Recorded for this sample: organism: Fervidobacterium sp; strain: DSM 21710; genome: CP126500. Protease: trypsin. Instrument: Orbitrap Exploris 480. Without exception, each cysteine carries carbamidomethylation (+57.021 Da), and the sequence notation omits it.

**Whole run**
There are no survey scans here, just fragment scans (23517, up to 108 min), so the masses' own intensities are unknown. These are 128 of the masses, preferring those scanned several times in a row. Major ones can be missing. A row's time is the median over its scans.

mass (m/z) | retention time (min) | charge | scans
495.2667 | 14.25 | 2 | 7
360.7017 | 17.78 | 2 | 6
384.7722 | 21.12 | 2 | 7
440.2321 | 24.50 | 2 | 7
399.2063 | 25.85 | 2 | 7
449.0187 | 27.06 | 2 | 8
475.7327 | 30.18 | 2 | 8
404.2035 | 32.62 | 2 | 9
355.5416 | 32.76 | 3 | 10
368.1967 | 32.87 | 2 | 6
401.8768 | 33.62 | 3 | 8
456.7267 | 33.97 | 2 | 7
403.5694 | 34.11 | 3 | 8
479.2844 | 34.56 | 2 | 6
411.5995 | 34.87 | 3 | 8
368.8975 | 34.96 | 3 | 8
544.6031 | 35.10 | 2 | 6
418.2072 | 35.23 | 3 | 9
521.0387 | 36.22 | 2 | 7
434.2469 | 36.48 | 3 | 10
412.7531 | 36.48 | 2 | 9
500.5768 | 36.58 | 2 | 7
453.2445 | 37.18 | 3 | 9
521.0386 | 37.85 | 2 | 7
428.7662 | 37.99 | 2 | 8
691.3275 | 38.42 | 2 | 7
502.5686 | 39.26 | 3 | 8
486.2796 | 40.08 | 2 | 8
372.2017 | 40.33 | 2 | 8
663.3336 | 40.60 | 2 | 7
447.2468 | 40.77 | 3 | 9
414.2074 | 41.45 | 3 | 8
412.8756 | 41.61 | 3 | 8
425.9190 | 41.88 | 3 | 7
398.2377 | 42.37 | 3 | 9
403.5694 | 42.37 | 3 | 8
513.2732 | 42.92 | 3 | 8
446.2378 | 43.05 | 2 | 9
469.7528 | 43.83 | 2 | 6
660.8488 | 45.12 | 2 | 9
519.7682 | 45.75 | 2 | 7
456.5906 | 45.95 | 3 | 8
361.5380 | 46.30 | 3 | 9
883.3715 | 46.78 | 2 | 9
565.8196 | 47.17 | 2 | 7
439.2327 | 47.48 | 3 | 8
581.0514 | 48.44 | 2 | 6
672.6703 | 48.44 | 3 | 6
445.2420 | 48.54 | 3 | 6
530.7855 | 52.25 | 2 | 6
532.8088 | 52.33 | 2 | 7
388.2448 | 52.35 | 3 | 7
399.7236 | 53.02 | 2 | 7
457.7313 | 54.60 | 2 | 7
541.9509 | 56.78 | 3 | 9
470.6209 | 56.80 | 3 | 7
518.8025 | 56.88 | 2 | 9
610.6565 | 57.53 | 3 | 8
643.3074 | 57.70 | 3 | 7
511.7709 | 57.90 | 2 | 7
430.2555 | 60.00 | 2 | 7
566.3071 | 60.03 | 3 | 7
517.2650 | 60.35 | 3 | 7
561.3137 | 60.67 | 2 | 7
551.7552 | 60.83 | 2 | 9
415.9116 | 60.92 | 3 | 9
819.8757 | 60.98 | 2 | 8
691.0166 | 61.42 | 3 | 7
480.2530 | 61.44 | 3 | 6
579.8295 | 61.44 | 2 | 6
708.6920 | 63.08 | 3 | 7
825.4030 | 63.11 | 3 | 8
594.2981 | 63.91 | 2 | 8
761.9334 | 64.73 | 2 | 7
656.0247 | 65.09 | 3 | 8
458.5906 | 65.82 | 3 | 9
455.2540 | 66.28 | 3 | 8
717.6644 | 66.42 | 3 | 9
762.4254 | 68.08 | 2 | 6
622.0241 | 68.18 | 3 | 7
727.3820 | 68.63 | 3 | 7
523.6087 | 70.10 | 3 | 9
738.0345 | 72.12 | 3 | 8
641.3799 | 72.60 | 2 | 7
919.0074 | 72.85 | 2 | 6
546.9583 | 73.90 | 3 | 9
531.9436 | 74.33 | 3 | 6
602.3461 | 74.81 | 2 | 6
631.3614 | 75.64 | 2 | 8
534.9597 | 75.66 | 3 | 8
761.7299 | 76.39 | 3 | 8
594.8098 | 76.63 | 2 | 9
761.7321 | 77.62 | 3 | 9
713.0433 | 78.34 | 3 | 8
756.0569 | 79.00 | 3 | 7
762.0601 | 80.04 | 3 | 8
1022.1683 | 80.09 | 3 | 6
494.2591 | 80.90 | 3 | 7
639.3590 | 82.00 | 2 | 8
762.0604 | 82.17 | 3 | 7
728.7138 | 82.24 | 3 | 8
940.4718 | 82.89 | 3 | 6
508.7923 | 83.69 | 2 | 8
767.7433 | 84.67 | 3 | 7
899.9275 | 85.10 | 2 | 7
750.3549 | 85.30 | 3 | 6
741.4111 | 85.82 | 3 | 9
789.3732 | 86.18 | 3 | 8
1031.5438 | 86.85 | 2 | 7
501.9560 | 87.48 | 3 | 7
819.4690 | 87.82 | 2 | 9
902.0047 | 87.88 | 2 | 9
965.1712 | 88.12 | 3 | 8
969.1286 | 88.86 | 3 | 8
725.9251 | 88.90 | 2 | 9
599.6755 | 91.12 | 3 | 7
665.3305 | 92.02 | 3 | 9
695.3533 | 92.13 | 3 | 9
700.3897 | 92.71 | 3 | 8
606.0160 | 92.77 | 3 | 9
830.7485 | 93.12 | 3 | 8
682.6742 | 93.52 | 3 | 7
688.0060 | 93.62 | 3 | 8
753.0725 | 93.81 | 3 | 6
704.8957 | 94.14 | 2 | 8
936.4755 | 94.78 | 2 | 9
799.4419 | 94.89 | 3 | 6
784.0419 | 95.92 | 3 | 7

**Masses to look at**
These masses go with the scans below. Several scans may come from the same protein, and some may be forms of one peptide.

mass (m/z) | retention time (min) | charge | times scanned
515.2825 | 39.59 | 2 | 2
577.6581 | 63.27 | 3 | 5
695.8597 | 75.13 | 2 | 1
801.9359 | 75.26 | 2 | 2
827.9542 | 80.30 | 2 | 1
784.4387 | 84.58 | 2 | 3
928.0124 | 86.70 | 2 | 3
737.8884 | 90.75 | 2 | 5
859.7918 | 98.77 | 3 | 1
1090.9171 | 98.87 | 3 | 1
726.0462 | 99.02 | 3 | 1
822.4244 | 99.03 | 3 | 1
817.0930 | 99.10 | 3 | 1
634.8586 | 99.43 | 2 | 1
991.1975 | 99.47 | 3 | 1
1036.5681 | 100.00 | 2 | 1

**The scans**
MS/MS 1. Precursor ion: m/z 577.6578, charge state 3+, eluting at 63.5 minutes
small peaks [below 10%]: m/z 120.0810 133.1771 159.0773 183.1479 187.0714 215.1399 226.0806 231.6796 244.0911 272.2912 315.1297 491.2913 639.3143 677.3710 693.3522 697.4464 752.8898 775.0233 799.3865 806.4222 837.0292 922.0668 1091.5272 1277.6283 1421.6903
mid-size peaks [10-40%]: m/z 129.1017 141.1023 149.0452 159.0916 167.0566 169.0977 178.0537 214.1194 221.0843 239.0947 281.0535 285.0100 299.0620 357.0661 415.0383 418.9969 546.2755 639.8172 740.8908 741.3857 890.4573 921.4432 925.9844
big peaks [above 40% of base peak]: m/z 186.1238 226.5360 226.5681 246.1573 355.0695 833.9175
Sequence: KVIIWGIDEWSTRK, probability 90%
Protein: Peptide ABC transporter substrate-binding protein (JM64_03080, A0A172T294, Fervidobacterium pennivorans)
Peak labels:
ion	m/z
y4	491.2913
y5	677.3710
y6	806.4222
y7	921.4432
y9	1091.5272
y9^2	546.2755
y10	1277.6283
y10^2	639.3143
b6	697.4464
y1-H2O	129.1017
immonium W	159.0916
y10^2+i	639.8172

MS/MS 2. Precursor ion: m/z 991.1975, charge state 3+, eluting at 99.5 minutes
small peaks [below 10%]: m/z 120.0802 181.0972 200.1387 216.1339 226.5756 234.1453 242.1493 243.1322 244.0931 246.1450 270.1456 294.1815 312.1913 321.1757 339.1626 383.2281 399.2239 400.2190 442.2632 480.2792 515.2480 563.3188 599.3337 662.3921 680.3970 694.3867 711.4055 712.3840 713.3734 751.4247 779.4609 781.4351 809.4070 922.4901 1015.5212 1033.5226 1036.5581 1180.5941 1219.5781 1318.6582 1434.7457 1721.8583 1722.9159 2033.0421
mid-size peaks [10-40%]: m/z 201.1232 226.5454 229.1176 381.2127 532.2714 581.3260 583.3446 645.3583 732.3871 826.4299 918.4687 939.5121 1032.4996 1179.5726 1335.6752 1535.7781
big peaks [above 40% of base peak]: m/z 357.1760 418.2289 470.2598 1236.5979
Sequence: DIQIIENIPTLSVTVVGFNWSINPSSK, probability 99%
Protein: Peptide ABC transporter substrate-binding protein (JM64_03080, A0A172T294, Fervidobacterium pennivorans)
Peak labels:
ion	m/z
y2	234.1453
y3	321.1757
y4	418.2289
y5	532.2714
y6	645.3583
y7	732.3871
y8	918.4687
y9	1032.4996
y10	1179.5726
y11	1236.5979
y12	1335.6752
y13	1434.7457
y14	1535.7781
y16	1721.8583
y19	2033.0421
b2	229.1176
b3	357.1760
b4	470.2598
b5	583.3446
b6	712.3840
b7	826.4299
b8	939.5121
b9	1036.5581
y2-H2O	216.1339
y4-H2O	400.2190
y5-NH3	515.2480
y11-NH3	1219.5781
y12-NH3	1318.6582
b3-H2O	339.1626
b7-NH3	809.4070
b8-NH3	922.4901
a2	201.1232
a4	442.2632
IQ internal	242.1493
IE internal	243.1322
EN internal	244.0931
IPT-H2O internal	294.1815
IPT internal	312.1913
PTLS internal	399.2239
immonium F	120.0802

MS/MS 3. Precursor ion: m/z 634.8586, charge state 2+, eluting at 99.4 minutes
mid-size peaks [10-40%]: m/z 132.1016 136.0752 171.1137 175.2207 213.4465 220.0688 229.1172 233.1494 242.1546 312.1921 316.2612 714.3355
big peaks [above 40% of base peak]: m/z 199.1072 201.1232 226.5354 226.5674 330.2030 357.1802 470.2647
Relative to scan 2, this peptide measures about 1702.87 Da lighter. Recurring here: that scan's b2, b3 and b4.
Sequence: DIQIIENIPTL, probability 99%
Protein: Peptide ABC transporter substrate-binding protein (JM64_03080, A0A172T294, Fervidobacterium pennivorans)
Peak labels:
ion	m/z
y1	132.1016
y2	233.1494
y3	330.2030
b2	229.1172
b3	357.1802
b4	470.2647
y3-H2O	312.1921
a2	201.1232
PT-CO internal	171.1137
PT internal	199.1072

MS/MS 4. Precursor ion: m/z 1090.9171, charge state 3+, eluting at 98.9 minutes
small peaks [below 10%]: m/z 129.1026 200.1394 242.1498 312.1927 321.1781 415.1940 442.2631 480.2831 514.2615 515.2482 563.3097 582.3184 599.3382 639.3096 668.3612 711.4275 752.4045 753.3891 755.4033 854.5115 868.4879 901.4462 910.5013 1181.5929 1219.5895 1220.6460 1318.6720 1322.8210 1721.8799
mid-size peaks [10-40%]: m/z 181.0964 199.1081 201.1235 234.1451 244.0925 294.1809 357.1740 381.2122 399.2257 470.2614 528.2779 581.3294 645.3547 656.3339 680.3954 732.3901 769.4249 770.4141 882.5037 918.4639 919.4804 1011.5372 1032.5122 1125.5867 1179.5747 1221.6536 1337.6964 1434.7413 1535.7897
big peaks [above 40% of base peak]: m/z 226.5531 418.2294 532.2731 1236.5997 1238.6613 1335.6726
Against scan 2, the neutral mass is about 299.16 Da heavier. The peaks in common include that scan's y8, y9, y10, y11, y12, y13, y14 and y16. Shifted by that mass: that scan's b2 to 528.2779 (b5 here), b3 to 656.3339 (b6 here), b4 to 769.4249 (b7 here), b5 to 882.5037 (b8 here), b6 to 1011.5372 (b9 here).
Sequence: GNKDIQIIENIPTLSVTVVGFNWSINPSSK, probability 99%
Protein: Peptide ABC transporter substrate-binding protein (JM64_03080, A0A172T294, Fervidobacterium pennivorans)
Peak labels:
ion	m/z
y2	234.1451
y3	321.1781
y4	418.2294
y5	532.2731
y6	645.3547
y7	732.3901
y8	918.4639
y9	1032.5122
y10	1179.5747
y11	1236.5997
y12	1335.6726
y13	1434.7413
y14	1535.7897
y16	1721.8799
b4	415.1940
b5	528.2779
b6	656.3339
b7	769.4249
b8	882.5037
b9	1011.5372
b10	1125.5867
b10^2	563.3097
b11	1238.6613
b12^2	668.3612
b16^2	868.4879
y1-H2O	129.1026
y5-H2O	514.2615
y5-NH3	515.2482
y8-NH3	901.4462
y11-NH3	1219.5895
b6-NH3	639.3096
b7-NH3	752.4045
b11-H2O	1220.6460
b11-NH3	1221.6536
b17-NH3^2	910.5013
a8	854.5115
PT-H2O internal	181.0964
PT internal	199.1081
LS internal	201.1235
IQ internal	242.1498
EN internal	244.0925
IPT-H2O internal	294.1809
IPT internal	312.1927
DIQ internal	357.1740
PTLS internal	399.2257
DIQI internal	470.2614
PTLSVT internal	599.3382

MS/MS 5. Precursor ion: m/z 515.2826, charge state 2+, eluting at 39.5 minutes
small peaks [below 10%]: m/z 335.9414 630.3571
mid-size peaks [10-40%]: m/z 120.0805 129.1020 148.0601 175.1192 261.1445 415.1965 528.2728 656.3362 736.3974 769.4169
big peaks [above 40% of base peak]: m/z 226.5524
Against scan 4, this peptide measures about 2241.18 Da lighter. Recurring here: that scan's b4, b5, b6 and b7.
Sequence: GNKDIQIIE, probability 99%
Protein: Peptide ABC transporter substrate-binding protein (JM64_03080, A0A172T294, Fervidobacterium pennivorans)
Peak labels:
ion	m/z
y1	148.0601
y2	261.1445
b4	415.1965
b5	528.2728
b6	656.3362
b7	769.4169

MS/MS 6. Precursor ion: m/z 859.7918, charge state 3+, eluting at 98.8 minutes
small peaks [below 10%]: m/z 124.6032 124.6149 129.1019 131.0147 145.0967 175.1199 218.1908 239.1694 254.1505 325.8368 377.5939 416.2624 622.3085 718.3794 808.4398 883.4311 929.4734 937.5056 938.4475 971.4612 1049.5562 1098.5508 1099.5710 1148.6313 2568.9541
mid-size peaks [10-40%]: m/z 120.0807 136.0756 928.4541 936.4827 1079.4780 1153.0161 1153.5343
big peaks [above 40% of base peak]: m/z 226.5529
Sequence: KAMLEKGDADSIAVVLEYLDQLR, probability 60%
Protein: Peptide ABC transporter substrate-binding protein (JM64_03080, A0A172T294, Fervidobacterium pennivorans), if the peptide is right
Peak labels:
ion	m/z
y1	175.1199
y3	416.2624
y7	936.4827
y8	1049.5562
y9	1148.6313
y14-H2O^2	808.4398
immonium Y	136.0756

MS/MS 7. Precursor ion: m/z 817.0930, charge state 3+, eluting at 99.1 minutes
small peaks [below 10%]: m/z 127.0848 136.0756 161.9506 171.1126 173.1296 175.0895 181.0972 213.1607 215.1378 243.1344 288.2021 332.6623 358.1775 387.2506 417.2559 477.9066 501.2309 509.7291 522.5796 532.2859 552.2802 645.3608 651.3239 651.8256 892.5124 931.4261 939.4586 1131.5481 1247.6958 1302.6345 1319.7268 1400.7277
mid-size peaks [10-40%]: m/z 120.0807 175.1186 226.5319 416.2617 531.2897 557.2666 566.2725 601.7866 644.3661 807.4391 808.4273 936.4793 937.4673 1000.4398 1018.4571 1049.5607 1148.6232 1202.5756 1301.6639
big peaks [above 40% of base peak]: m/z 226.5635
Sequence: AMLEKGDADSIAVVLEYLDQLR, probability 99%
Protein: Peptide ABC transporter substrate-binding protein (JM64_03080, A0A172T294, Fervidobacterium pennivorans)
Peak labels:
ion	m/z
y1	175.1186
y2	288.2021
y3	416.2617
y4	531.2897
y5	644.3661
y6	807.4391
y7	936.4793
y8	1049.5607
y9	1148.6232
y10	1247.6958
b9	931.4261
b10	1018.4571
b10^2	509.7291
b11	1131.5481
b11^2	566.2725
b12	1202.5756
b12^2	601.7866
b13	1301.6639
b13^2	651.3239
b14	1400.7277
y14-H2O^2	808.4273
b10-H2O	1000.4398
b11-H2O^2	557.2666
a2	175.0895
AV internal	171.1126
VL internal	213.1607
LE-CO internal	215.1378
LE internal	243.1344
immonium Y	136.0756

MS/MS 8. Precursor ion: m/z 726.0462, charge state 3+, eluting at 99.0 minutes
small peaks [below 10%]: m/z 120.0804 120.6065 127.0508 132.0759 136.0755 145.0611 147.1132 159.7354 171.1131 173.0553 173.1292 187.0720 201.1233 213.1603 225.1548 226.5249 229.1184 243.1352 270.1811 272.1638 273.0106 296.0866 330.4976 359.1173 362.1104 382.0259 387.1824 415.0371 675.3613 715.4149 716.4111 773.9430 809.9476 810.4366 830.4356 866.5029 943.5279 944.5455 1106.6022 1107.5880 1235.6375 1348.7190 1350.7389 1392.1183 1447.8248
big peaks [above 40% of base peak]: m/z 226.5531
Sequence: GDADSIAVVLEYLDQLRGNK, probability 99%
Protein: Peptide ABC transporter substrate-binding protein (JM64_03080, A0A172T294, Fervidobacterium pennivorans)
Peak labels:
ion	m/z
y1	147.1132
y6	715.4149
y7	830.4356
y8	943.5279
y9	1106.6022
y10	1235.6375
y11	1348.7190
y13^2	773.9430
b2	173.0553
b4	359.1173
a2	145.0611
AVV internal	270.1811
immonium Y	136.0755

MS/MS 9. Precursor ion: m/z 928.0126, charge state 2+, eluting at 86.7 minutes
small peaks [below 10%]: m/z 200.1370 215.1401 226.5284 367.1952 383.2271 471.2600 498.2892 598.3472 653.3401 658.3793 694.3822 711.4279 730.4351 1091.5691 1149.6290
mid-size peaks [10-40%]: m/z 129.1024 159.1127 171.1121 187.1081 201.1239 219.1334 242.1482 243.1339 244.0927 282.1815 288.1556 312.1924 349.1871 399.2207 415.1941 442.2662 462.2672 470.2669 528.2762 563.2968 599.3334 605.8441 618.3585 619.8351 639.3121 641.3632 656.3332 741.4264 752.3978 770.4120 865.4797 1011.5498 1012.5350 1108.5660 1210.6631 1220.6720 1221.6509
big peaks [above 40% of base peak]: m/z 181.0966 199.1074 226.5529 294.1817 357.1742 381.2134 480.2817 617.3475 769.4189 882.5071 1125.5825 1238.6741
Compared with scan 5, the neutral mass is about 825.46 Da heavier. The peaks in common include scan 5's b4, b5, b6 and b7.
Sequence: GNKDIQIIENIPTLSVT, probability 99%
Protein: Peptide ABC transporter substrate-binding protein (JM64_03080, A0A172T294, Fervidobacterium pennivorans)
Peak labels:
ion	m/z
y2	219.1334
y6	617.3475
y7	730.4351
b4	415.1941
b5	528.2762
b6	656.3332
b7	769.4189
b8	882.5071
b9	1011.5498
b10	1125.5825
b10^2	563.2968
b11	1238.6741
b11^2	619.8351
y2-H2O	201.1239
y3-H2O	288.1556
y6-H2O	599.3334
b6-NH3	639.3121
b7-NH3	752.3978
b8-NH3	865.4797
b10-NH3	1108.5660
b11-H2O	1220.6720
b11-NH3	1221.6509
a7	741.4264
SV-CO internal	159.1127
PT-CO internal	171.1121
PT-H2O internal	181.0966
SV internal	187.1081
PT internal	199.1074
TL internal	215.1401
IQ internal	242.1482
IE internal	243.1339
EN internal	244.0927
IPT-H2O internal	294.1817
IPT internal	312.1924
DIQ internal	357.1742
PTLS internal	399.2207
PTLSV internal	498.2892

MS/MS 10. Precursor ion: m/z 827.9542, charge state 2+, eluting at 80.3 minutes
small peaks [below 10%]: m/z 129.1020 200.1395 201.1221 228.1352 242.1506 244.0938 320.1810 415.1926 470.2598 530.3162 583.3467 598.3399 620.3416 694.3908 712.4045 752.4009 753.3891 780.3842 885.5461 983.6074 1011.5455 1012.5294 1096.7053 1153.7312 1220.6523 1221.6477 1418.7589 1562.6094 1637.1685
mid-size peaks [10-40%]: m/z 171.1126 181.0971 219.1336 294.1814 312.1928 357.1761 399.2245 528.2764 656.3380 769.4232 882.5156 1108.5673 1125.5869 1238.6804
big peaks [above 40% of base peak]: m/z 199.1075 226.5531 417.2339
Compared with scan 9, the neutral mass is about 200.12 Da lighter. The peaks in common include that scan's b4, b5, b6, b7, b9, b10 and b11. Shifted by that mass: that scan's y6 to 417.2339 (y4 here), y7 to 530.3162 (y5 here).
Sequence: GNKDIQIIENIPTLS, probability 99%
Protein: Peptide ABC transporter substrate-binding protein (JM64_03080, A0A172T294, Fervidobacterium pennivorans)
Peak labels:
ion	m/z
y2	219.1336
y3	320.1810
y4	417.2339
y5	530.3162
b4	415.1926
b5	528.2764
b6	656.3380
b7	769.4232
b9	1011.5455
b10	1125.5869
b11	1238.6804
y2-H2O	201.1221
y4-H2O	399.2245
b10-NH3	1108.5673
b11-H2O	1220.6523
b11-NH3	1221.6477
b13-H2O	1418.7589
PT-CO internal	171.1126
PT-H2O internal	181.0971
PT internal	199.1075
NI-CO internal	200.1395
NI internal	228.1352
IQ internal	242.1506
EN internal	244.0938
IPT-H2O internal	294.1814
IPT internal	312.1928
DIQ internal	357.1761
DIQI internal	470.2598

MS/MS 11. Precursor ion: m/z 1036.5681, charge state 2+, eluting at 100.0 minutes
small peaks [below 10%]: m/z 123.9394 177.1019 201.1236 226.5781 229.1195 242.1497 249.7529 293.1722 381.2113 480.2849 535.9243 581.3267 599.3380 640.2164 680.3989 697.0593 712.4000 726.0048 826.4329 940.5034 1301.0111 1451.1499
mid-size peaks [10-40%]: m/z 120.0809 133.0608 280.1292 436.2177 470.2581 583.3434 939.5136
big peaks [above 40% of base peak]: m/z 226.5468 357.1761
Compared with scan 3, the neutral mass is about 803.42 Da heavier. Shared peaks include that scan's b2, b3 and b4.
Sequence: DIQIIENIPTLSVTVVGFN, probability 99%
Protein: Peptide ABC transporter substrate-binding protein (JM64_03080, A0A172T294, Fervidobacterium pennivorans)
Peak labels:
ion	m/z
y1	133.0608
y2	280.1292
y4	436.2177
b2	229.1195
b3	357.1761
b4	470.2581
b5	583.3434
b7	826.4329
b8	939.5136
a2	201.1236
IQ internal	242.1497
PTLSVT internal	599.3380
immonium F	120.0809

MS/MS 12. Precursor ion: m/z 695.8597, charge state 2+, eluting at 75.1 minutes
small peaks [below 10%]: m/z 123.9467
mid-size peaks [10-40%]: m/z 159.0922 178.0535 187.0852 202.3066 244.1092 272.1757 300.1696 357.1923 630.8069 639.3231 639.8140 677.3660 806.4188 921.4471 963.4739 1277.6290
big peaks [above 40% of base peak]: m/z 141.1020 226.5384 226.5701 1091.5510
Relative to scan 1, the neutral mass is about 340.25 Da lighter. Recurring here: that scan's y5, y6, y7, y9, y10 and y10^2. Moved by the same mass: scan 1's b6 to 357.1923 (b3 here).
Sequence: IWGIDEWSTRK, probability 99%
Protein: Peptide ABC transporter substrate-binding protein (JM64_03080, A0A172T294, Fervidobacterium pennivorans)
Peak labels:
ion	m/z
y5	677.3660
y6	806.4188
y7	921.4471
y9	1091.5510
y10	1277.6290
y10^2	639.3231
b2	300.1696
b3	357.1923
y10-NH3^2	630.8069
a2	272.1757
WG internal	244.1092
immonium W	159.0922

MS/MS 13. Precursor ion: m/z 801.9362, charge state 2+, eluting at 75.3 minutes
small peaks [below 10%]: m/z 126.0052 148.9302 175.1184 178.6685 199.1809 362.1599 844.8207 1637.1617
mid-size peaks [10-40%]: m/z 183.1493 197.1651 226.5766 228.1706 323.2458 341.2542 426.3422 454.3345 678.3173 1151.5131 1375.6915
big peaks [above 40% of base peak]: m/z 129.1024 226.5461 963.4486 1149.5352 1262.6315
Against scan 1, this peptide measures about 128.09 Da lighter. Moved by the same mass: scan 1's y6 to 678.3173 (y5 here), y9 to 963.4486 (y8 here), y10 to 1149.5352 (y9 here).
Sequence: KVIIWGIDEWSTR, probability 99%
Protein: Peptide ABC transporter substrate-binding protein (JM64_03080, A0A172T294, Fervidobacterium pennivorans)
Peak labels:
ion	m/z
y1	175.1184
y5	678.3173
y8	963.4486
y9	1149.5352
y10	1262.6315
y11	1375.6915
b2	228.1706
b3	341.2542
b4	454.3345
b3-H2O	323.2458
a4	426.3422

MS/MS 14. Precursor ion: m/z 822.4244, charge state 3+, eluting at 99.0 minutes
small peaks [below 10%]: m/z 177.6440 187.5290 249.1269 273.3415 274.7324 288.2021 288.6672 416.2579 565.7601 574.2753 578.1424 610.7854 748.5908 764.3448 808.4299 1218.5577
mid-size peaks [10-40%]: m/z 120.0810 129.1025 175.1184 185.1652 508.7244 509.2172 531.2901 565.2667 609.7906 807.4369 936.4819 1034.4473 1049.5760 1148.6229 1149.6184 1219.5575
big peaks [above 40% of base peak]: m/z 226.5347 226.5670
Relative to scan 7, this peptide measures about 15.99 Da heavier. Shared peaks include scan 7's y1, y2, y3, y4, y6, y7, y8 and y9. Shifted by that mass, divided by the ion's charge: that scan's b10 to 1034.4473, b11^2 to 574.2753, b12 to 1218.5577, b12^2 to 609.7906.
Sequence: AM(ox)LEKGDADSIAVVLEYLDQLR, probability 99%
Protein: Peptide ABC transporter substrate-binding protein (JM64_03080, A0A172T294, Fervidobacterium pennivorans)
Peak labels:
ion	m/z
y1	175.1184
y2	288.2021
y3	416.2579
y4	531.2901
y6	807.4369
y7	936.4819
y8	1049.5760
y9	1148.6229
b10	1034.4473
b11^2	574.2753
b12	1218.5577
b12^2	609.7906
y14-H2O^2	808.4299
b10-H2O^2	508.7244
b10-NH3^2	509.2172
b11-H2O^2	565.2667
b11-NH3^2	565.7601
y9+i	1149.6184
b12+i	1219.5575

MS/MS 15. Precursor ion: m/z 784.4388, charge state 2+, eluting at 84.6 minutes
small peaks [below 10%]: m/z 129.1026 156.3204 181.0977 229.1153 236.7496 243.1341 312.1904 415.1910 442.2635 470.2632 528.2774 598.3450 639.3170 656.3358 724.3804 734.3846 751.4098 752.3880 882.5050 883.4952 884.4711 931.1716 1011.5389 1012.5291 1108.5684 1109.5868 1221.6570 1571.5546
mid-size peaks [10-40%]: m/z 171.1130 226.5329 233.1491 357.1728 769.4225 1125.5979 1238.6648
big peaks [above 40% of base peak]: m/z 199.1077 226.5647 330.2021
Compared with scan 10, this peptide measures about 87.03 Da lighter. Shared peaks include that scan's b4, b5, b6, b7, b9, b10 and b11. Shifted by that mass: that scan's y3 to 233.1491 (y2 here), y4 to 330.2021 (y3 here).
Sequence: GNKDIQIIENIPTL, probability 99%
Protein: Peptide ABC transporter substrate-binding protein (JM64_03080, A0A172T294, Fervidobacterium pennivorans)
Peak labels:
ion	m/z
y2	233.1491
y3	330.2021
b4	415.1910
b5	528.2774
b6	656.3358
b7	769.4225
b8	882.5050
b9	1011.5389
b10	1125.5979
b11	1238.6648
y3-H2O	312.1904
b6-NH3	639.3170
b7-H2O	751.4098
b7-NH3	752.3880
b10-NH3	1108.5684
b11-NH3	1221.6570
PT-CO internal	171.1130
PT-H2O internal	181.0977
PT internal	199.1077
IE internal	243.1341
DIQI internal	470.2632

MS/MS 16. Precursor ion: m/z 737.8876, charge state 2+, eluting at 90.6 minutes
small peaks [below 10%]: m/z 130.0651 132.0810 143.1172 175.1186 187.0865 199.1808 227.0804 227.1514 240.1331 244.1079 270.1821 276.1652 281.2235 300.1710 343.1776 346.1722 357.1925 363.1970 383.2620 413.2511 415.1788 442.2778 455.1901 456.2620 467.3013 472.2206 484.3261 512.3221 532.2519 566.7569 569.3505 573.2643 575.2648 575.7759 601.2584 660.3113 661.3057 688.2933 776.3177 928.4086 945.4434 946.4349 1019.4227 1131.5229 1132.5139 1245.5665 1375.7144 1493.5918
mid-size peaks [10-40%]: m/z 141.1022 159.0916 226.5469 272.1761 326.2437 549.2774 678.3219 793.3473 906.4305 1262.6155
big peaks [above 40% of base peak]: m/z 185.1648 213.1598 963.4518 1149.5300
Relative to scan 13, the neutral mass is about 128.10 Da lighter. Shared peaks include that scan's y1, y5, y8, y9 and y10. Moved by the same mass: that scan's b3 to 213.1598 (b2 here), b4 to 326.2437 (b3 here).
Sequence: VIIWGIDEWSTR, probability 99%
Protein: Peptide ABC transporter substrate-binding protein (JM64_03080, A0A172T294, Fervidobacterium pennivorans)
Peak labels:
ion	m/z
y1	175.1186
y2	276.1652
y3	363.1970
y4	549.2774
y5	678.3219
y6	793.3473
y7	906.4305
y8	963.4518
y9	1149.5300
y9^2	575.2648
y10	1262.6155
b2	213.1598
b3	326.2437
b4	512.3221
y3-NH3	346.1722
y4-NH3	532.2519
y5-H2O	660.3113
y6-NH3	776.3177
y8-H2O	945.4434
y9-H2O	1131.5229
y9-NH3	1132.5139
y9-NH3^2	566.7569
a2	185.1648
a4	484.3261
WG internal	244.1079
IW-CO internal	272.1761
IW internal	300.1710
IWG internal	357.1925
IIW internal	413.2511
GIDE internal	415.1788
WGID internal	472.2206
immonium W	159.0916

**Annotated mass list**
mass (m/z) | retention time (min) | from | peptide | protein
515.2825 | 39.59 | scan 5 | GNKDIQIIE | Peptide ABC transporter substrate-binding protein (A0A172T294)
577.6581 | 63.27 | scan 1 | KVIIWGIDEWSTRK | Peptide ABC transporter substrate-binding protein (A0A172T294)
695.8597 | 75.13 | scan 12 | IWGIDEWSTRK | Peptide ABC transporter substrate-binding protein (A0A172T294)
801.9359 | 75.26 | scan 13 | KVIIWGIDEWSTR | Peptide ABC transporter substrate-binding protein (A0A172T294)
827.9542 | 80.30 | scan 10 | GNKDIQIIENIPTLS | Peptide ABC transporter substrate-binding protein (A0A172T294)
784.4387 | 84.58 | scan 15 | GNKDIQIIENIPTL | Peptide ABC transporter substrate-binding protein (A0A172T294)
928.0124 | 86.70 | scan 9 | GNKDIQIIENIPTLSVT | Peptide ABC transporter substrate-binding protein (A0A172T294)
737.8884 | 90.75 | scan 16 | VIIWGIDEWSTR | Peptide ABC transporter substrate-binding protein (A0A172T294)
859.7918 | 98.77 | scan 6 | KAMLEKGDADSIAVVLEYLDQLR (uncertain) | Peptide ABC transporter substrate-binding protein (A0A172T294), if the peptide is right
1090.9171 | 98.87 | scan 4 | GNKDIQIIENIPTLSVTVVGFNWSINPSSK | Peptide ABC transporter substrate-binding protein (A0A172T294)
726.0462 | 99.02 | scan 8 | GDADSIAVVLEYLDQLRGNK | Peptide ABC transporter substrate-binding protein (A0A172T294)
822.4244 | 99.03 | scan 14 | AM(ox)LEKGDADSIAVVLEYLDQLR | Peptide ABC transporter substrate-binding protein (A0A172T294)
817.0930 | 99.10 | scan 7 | AMLEKGDADSIAVVLEYLDQLR | Peptide ABC transporter substrate-binding protein (A0A172T294)
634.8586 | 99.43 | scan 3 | DIQIIENIPTL | Peptide ABC transporter substrate-binding protein (A0A172T294)
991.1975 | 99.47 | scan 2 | DIQIIENIPTLSVTVVGFNWSINPSSK | Peptide ABC transporter substrate-binding protein (A0A172T294)
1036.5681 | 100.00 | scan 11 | DIQIIENIPTLSVTVVGFN | Peptide ABC transporter substrate-binding protein (A0A172T294)

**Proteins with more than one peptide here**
- Scans 1, 2, 3, 4, 5, 7, 8, 9, 10, 11, 12, 13, 14, 15 and 16: 14 peptides of Peptide ABC transporter substrate-binding protein (JM64_03080, A0A172T294, Fervidobacterium pennivorans). These scans cover residues 286-351 of its 615 residues. Scan 6 may belong here too.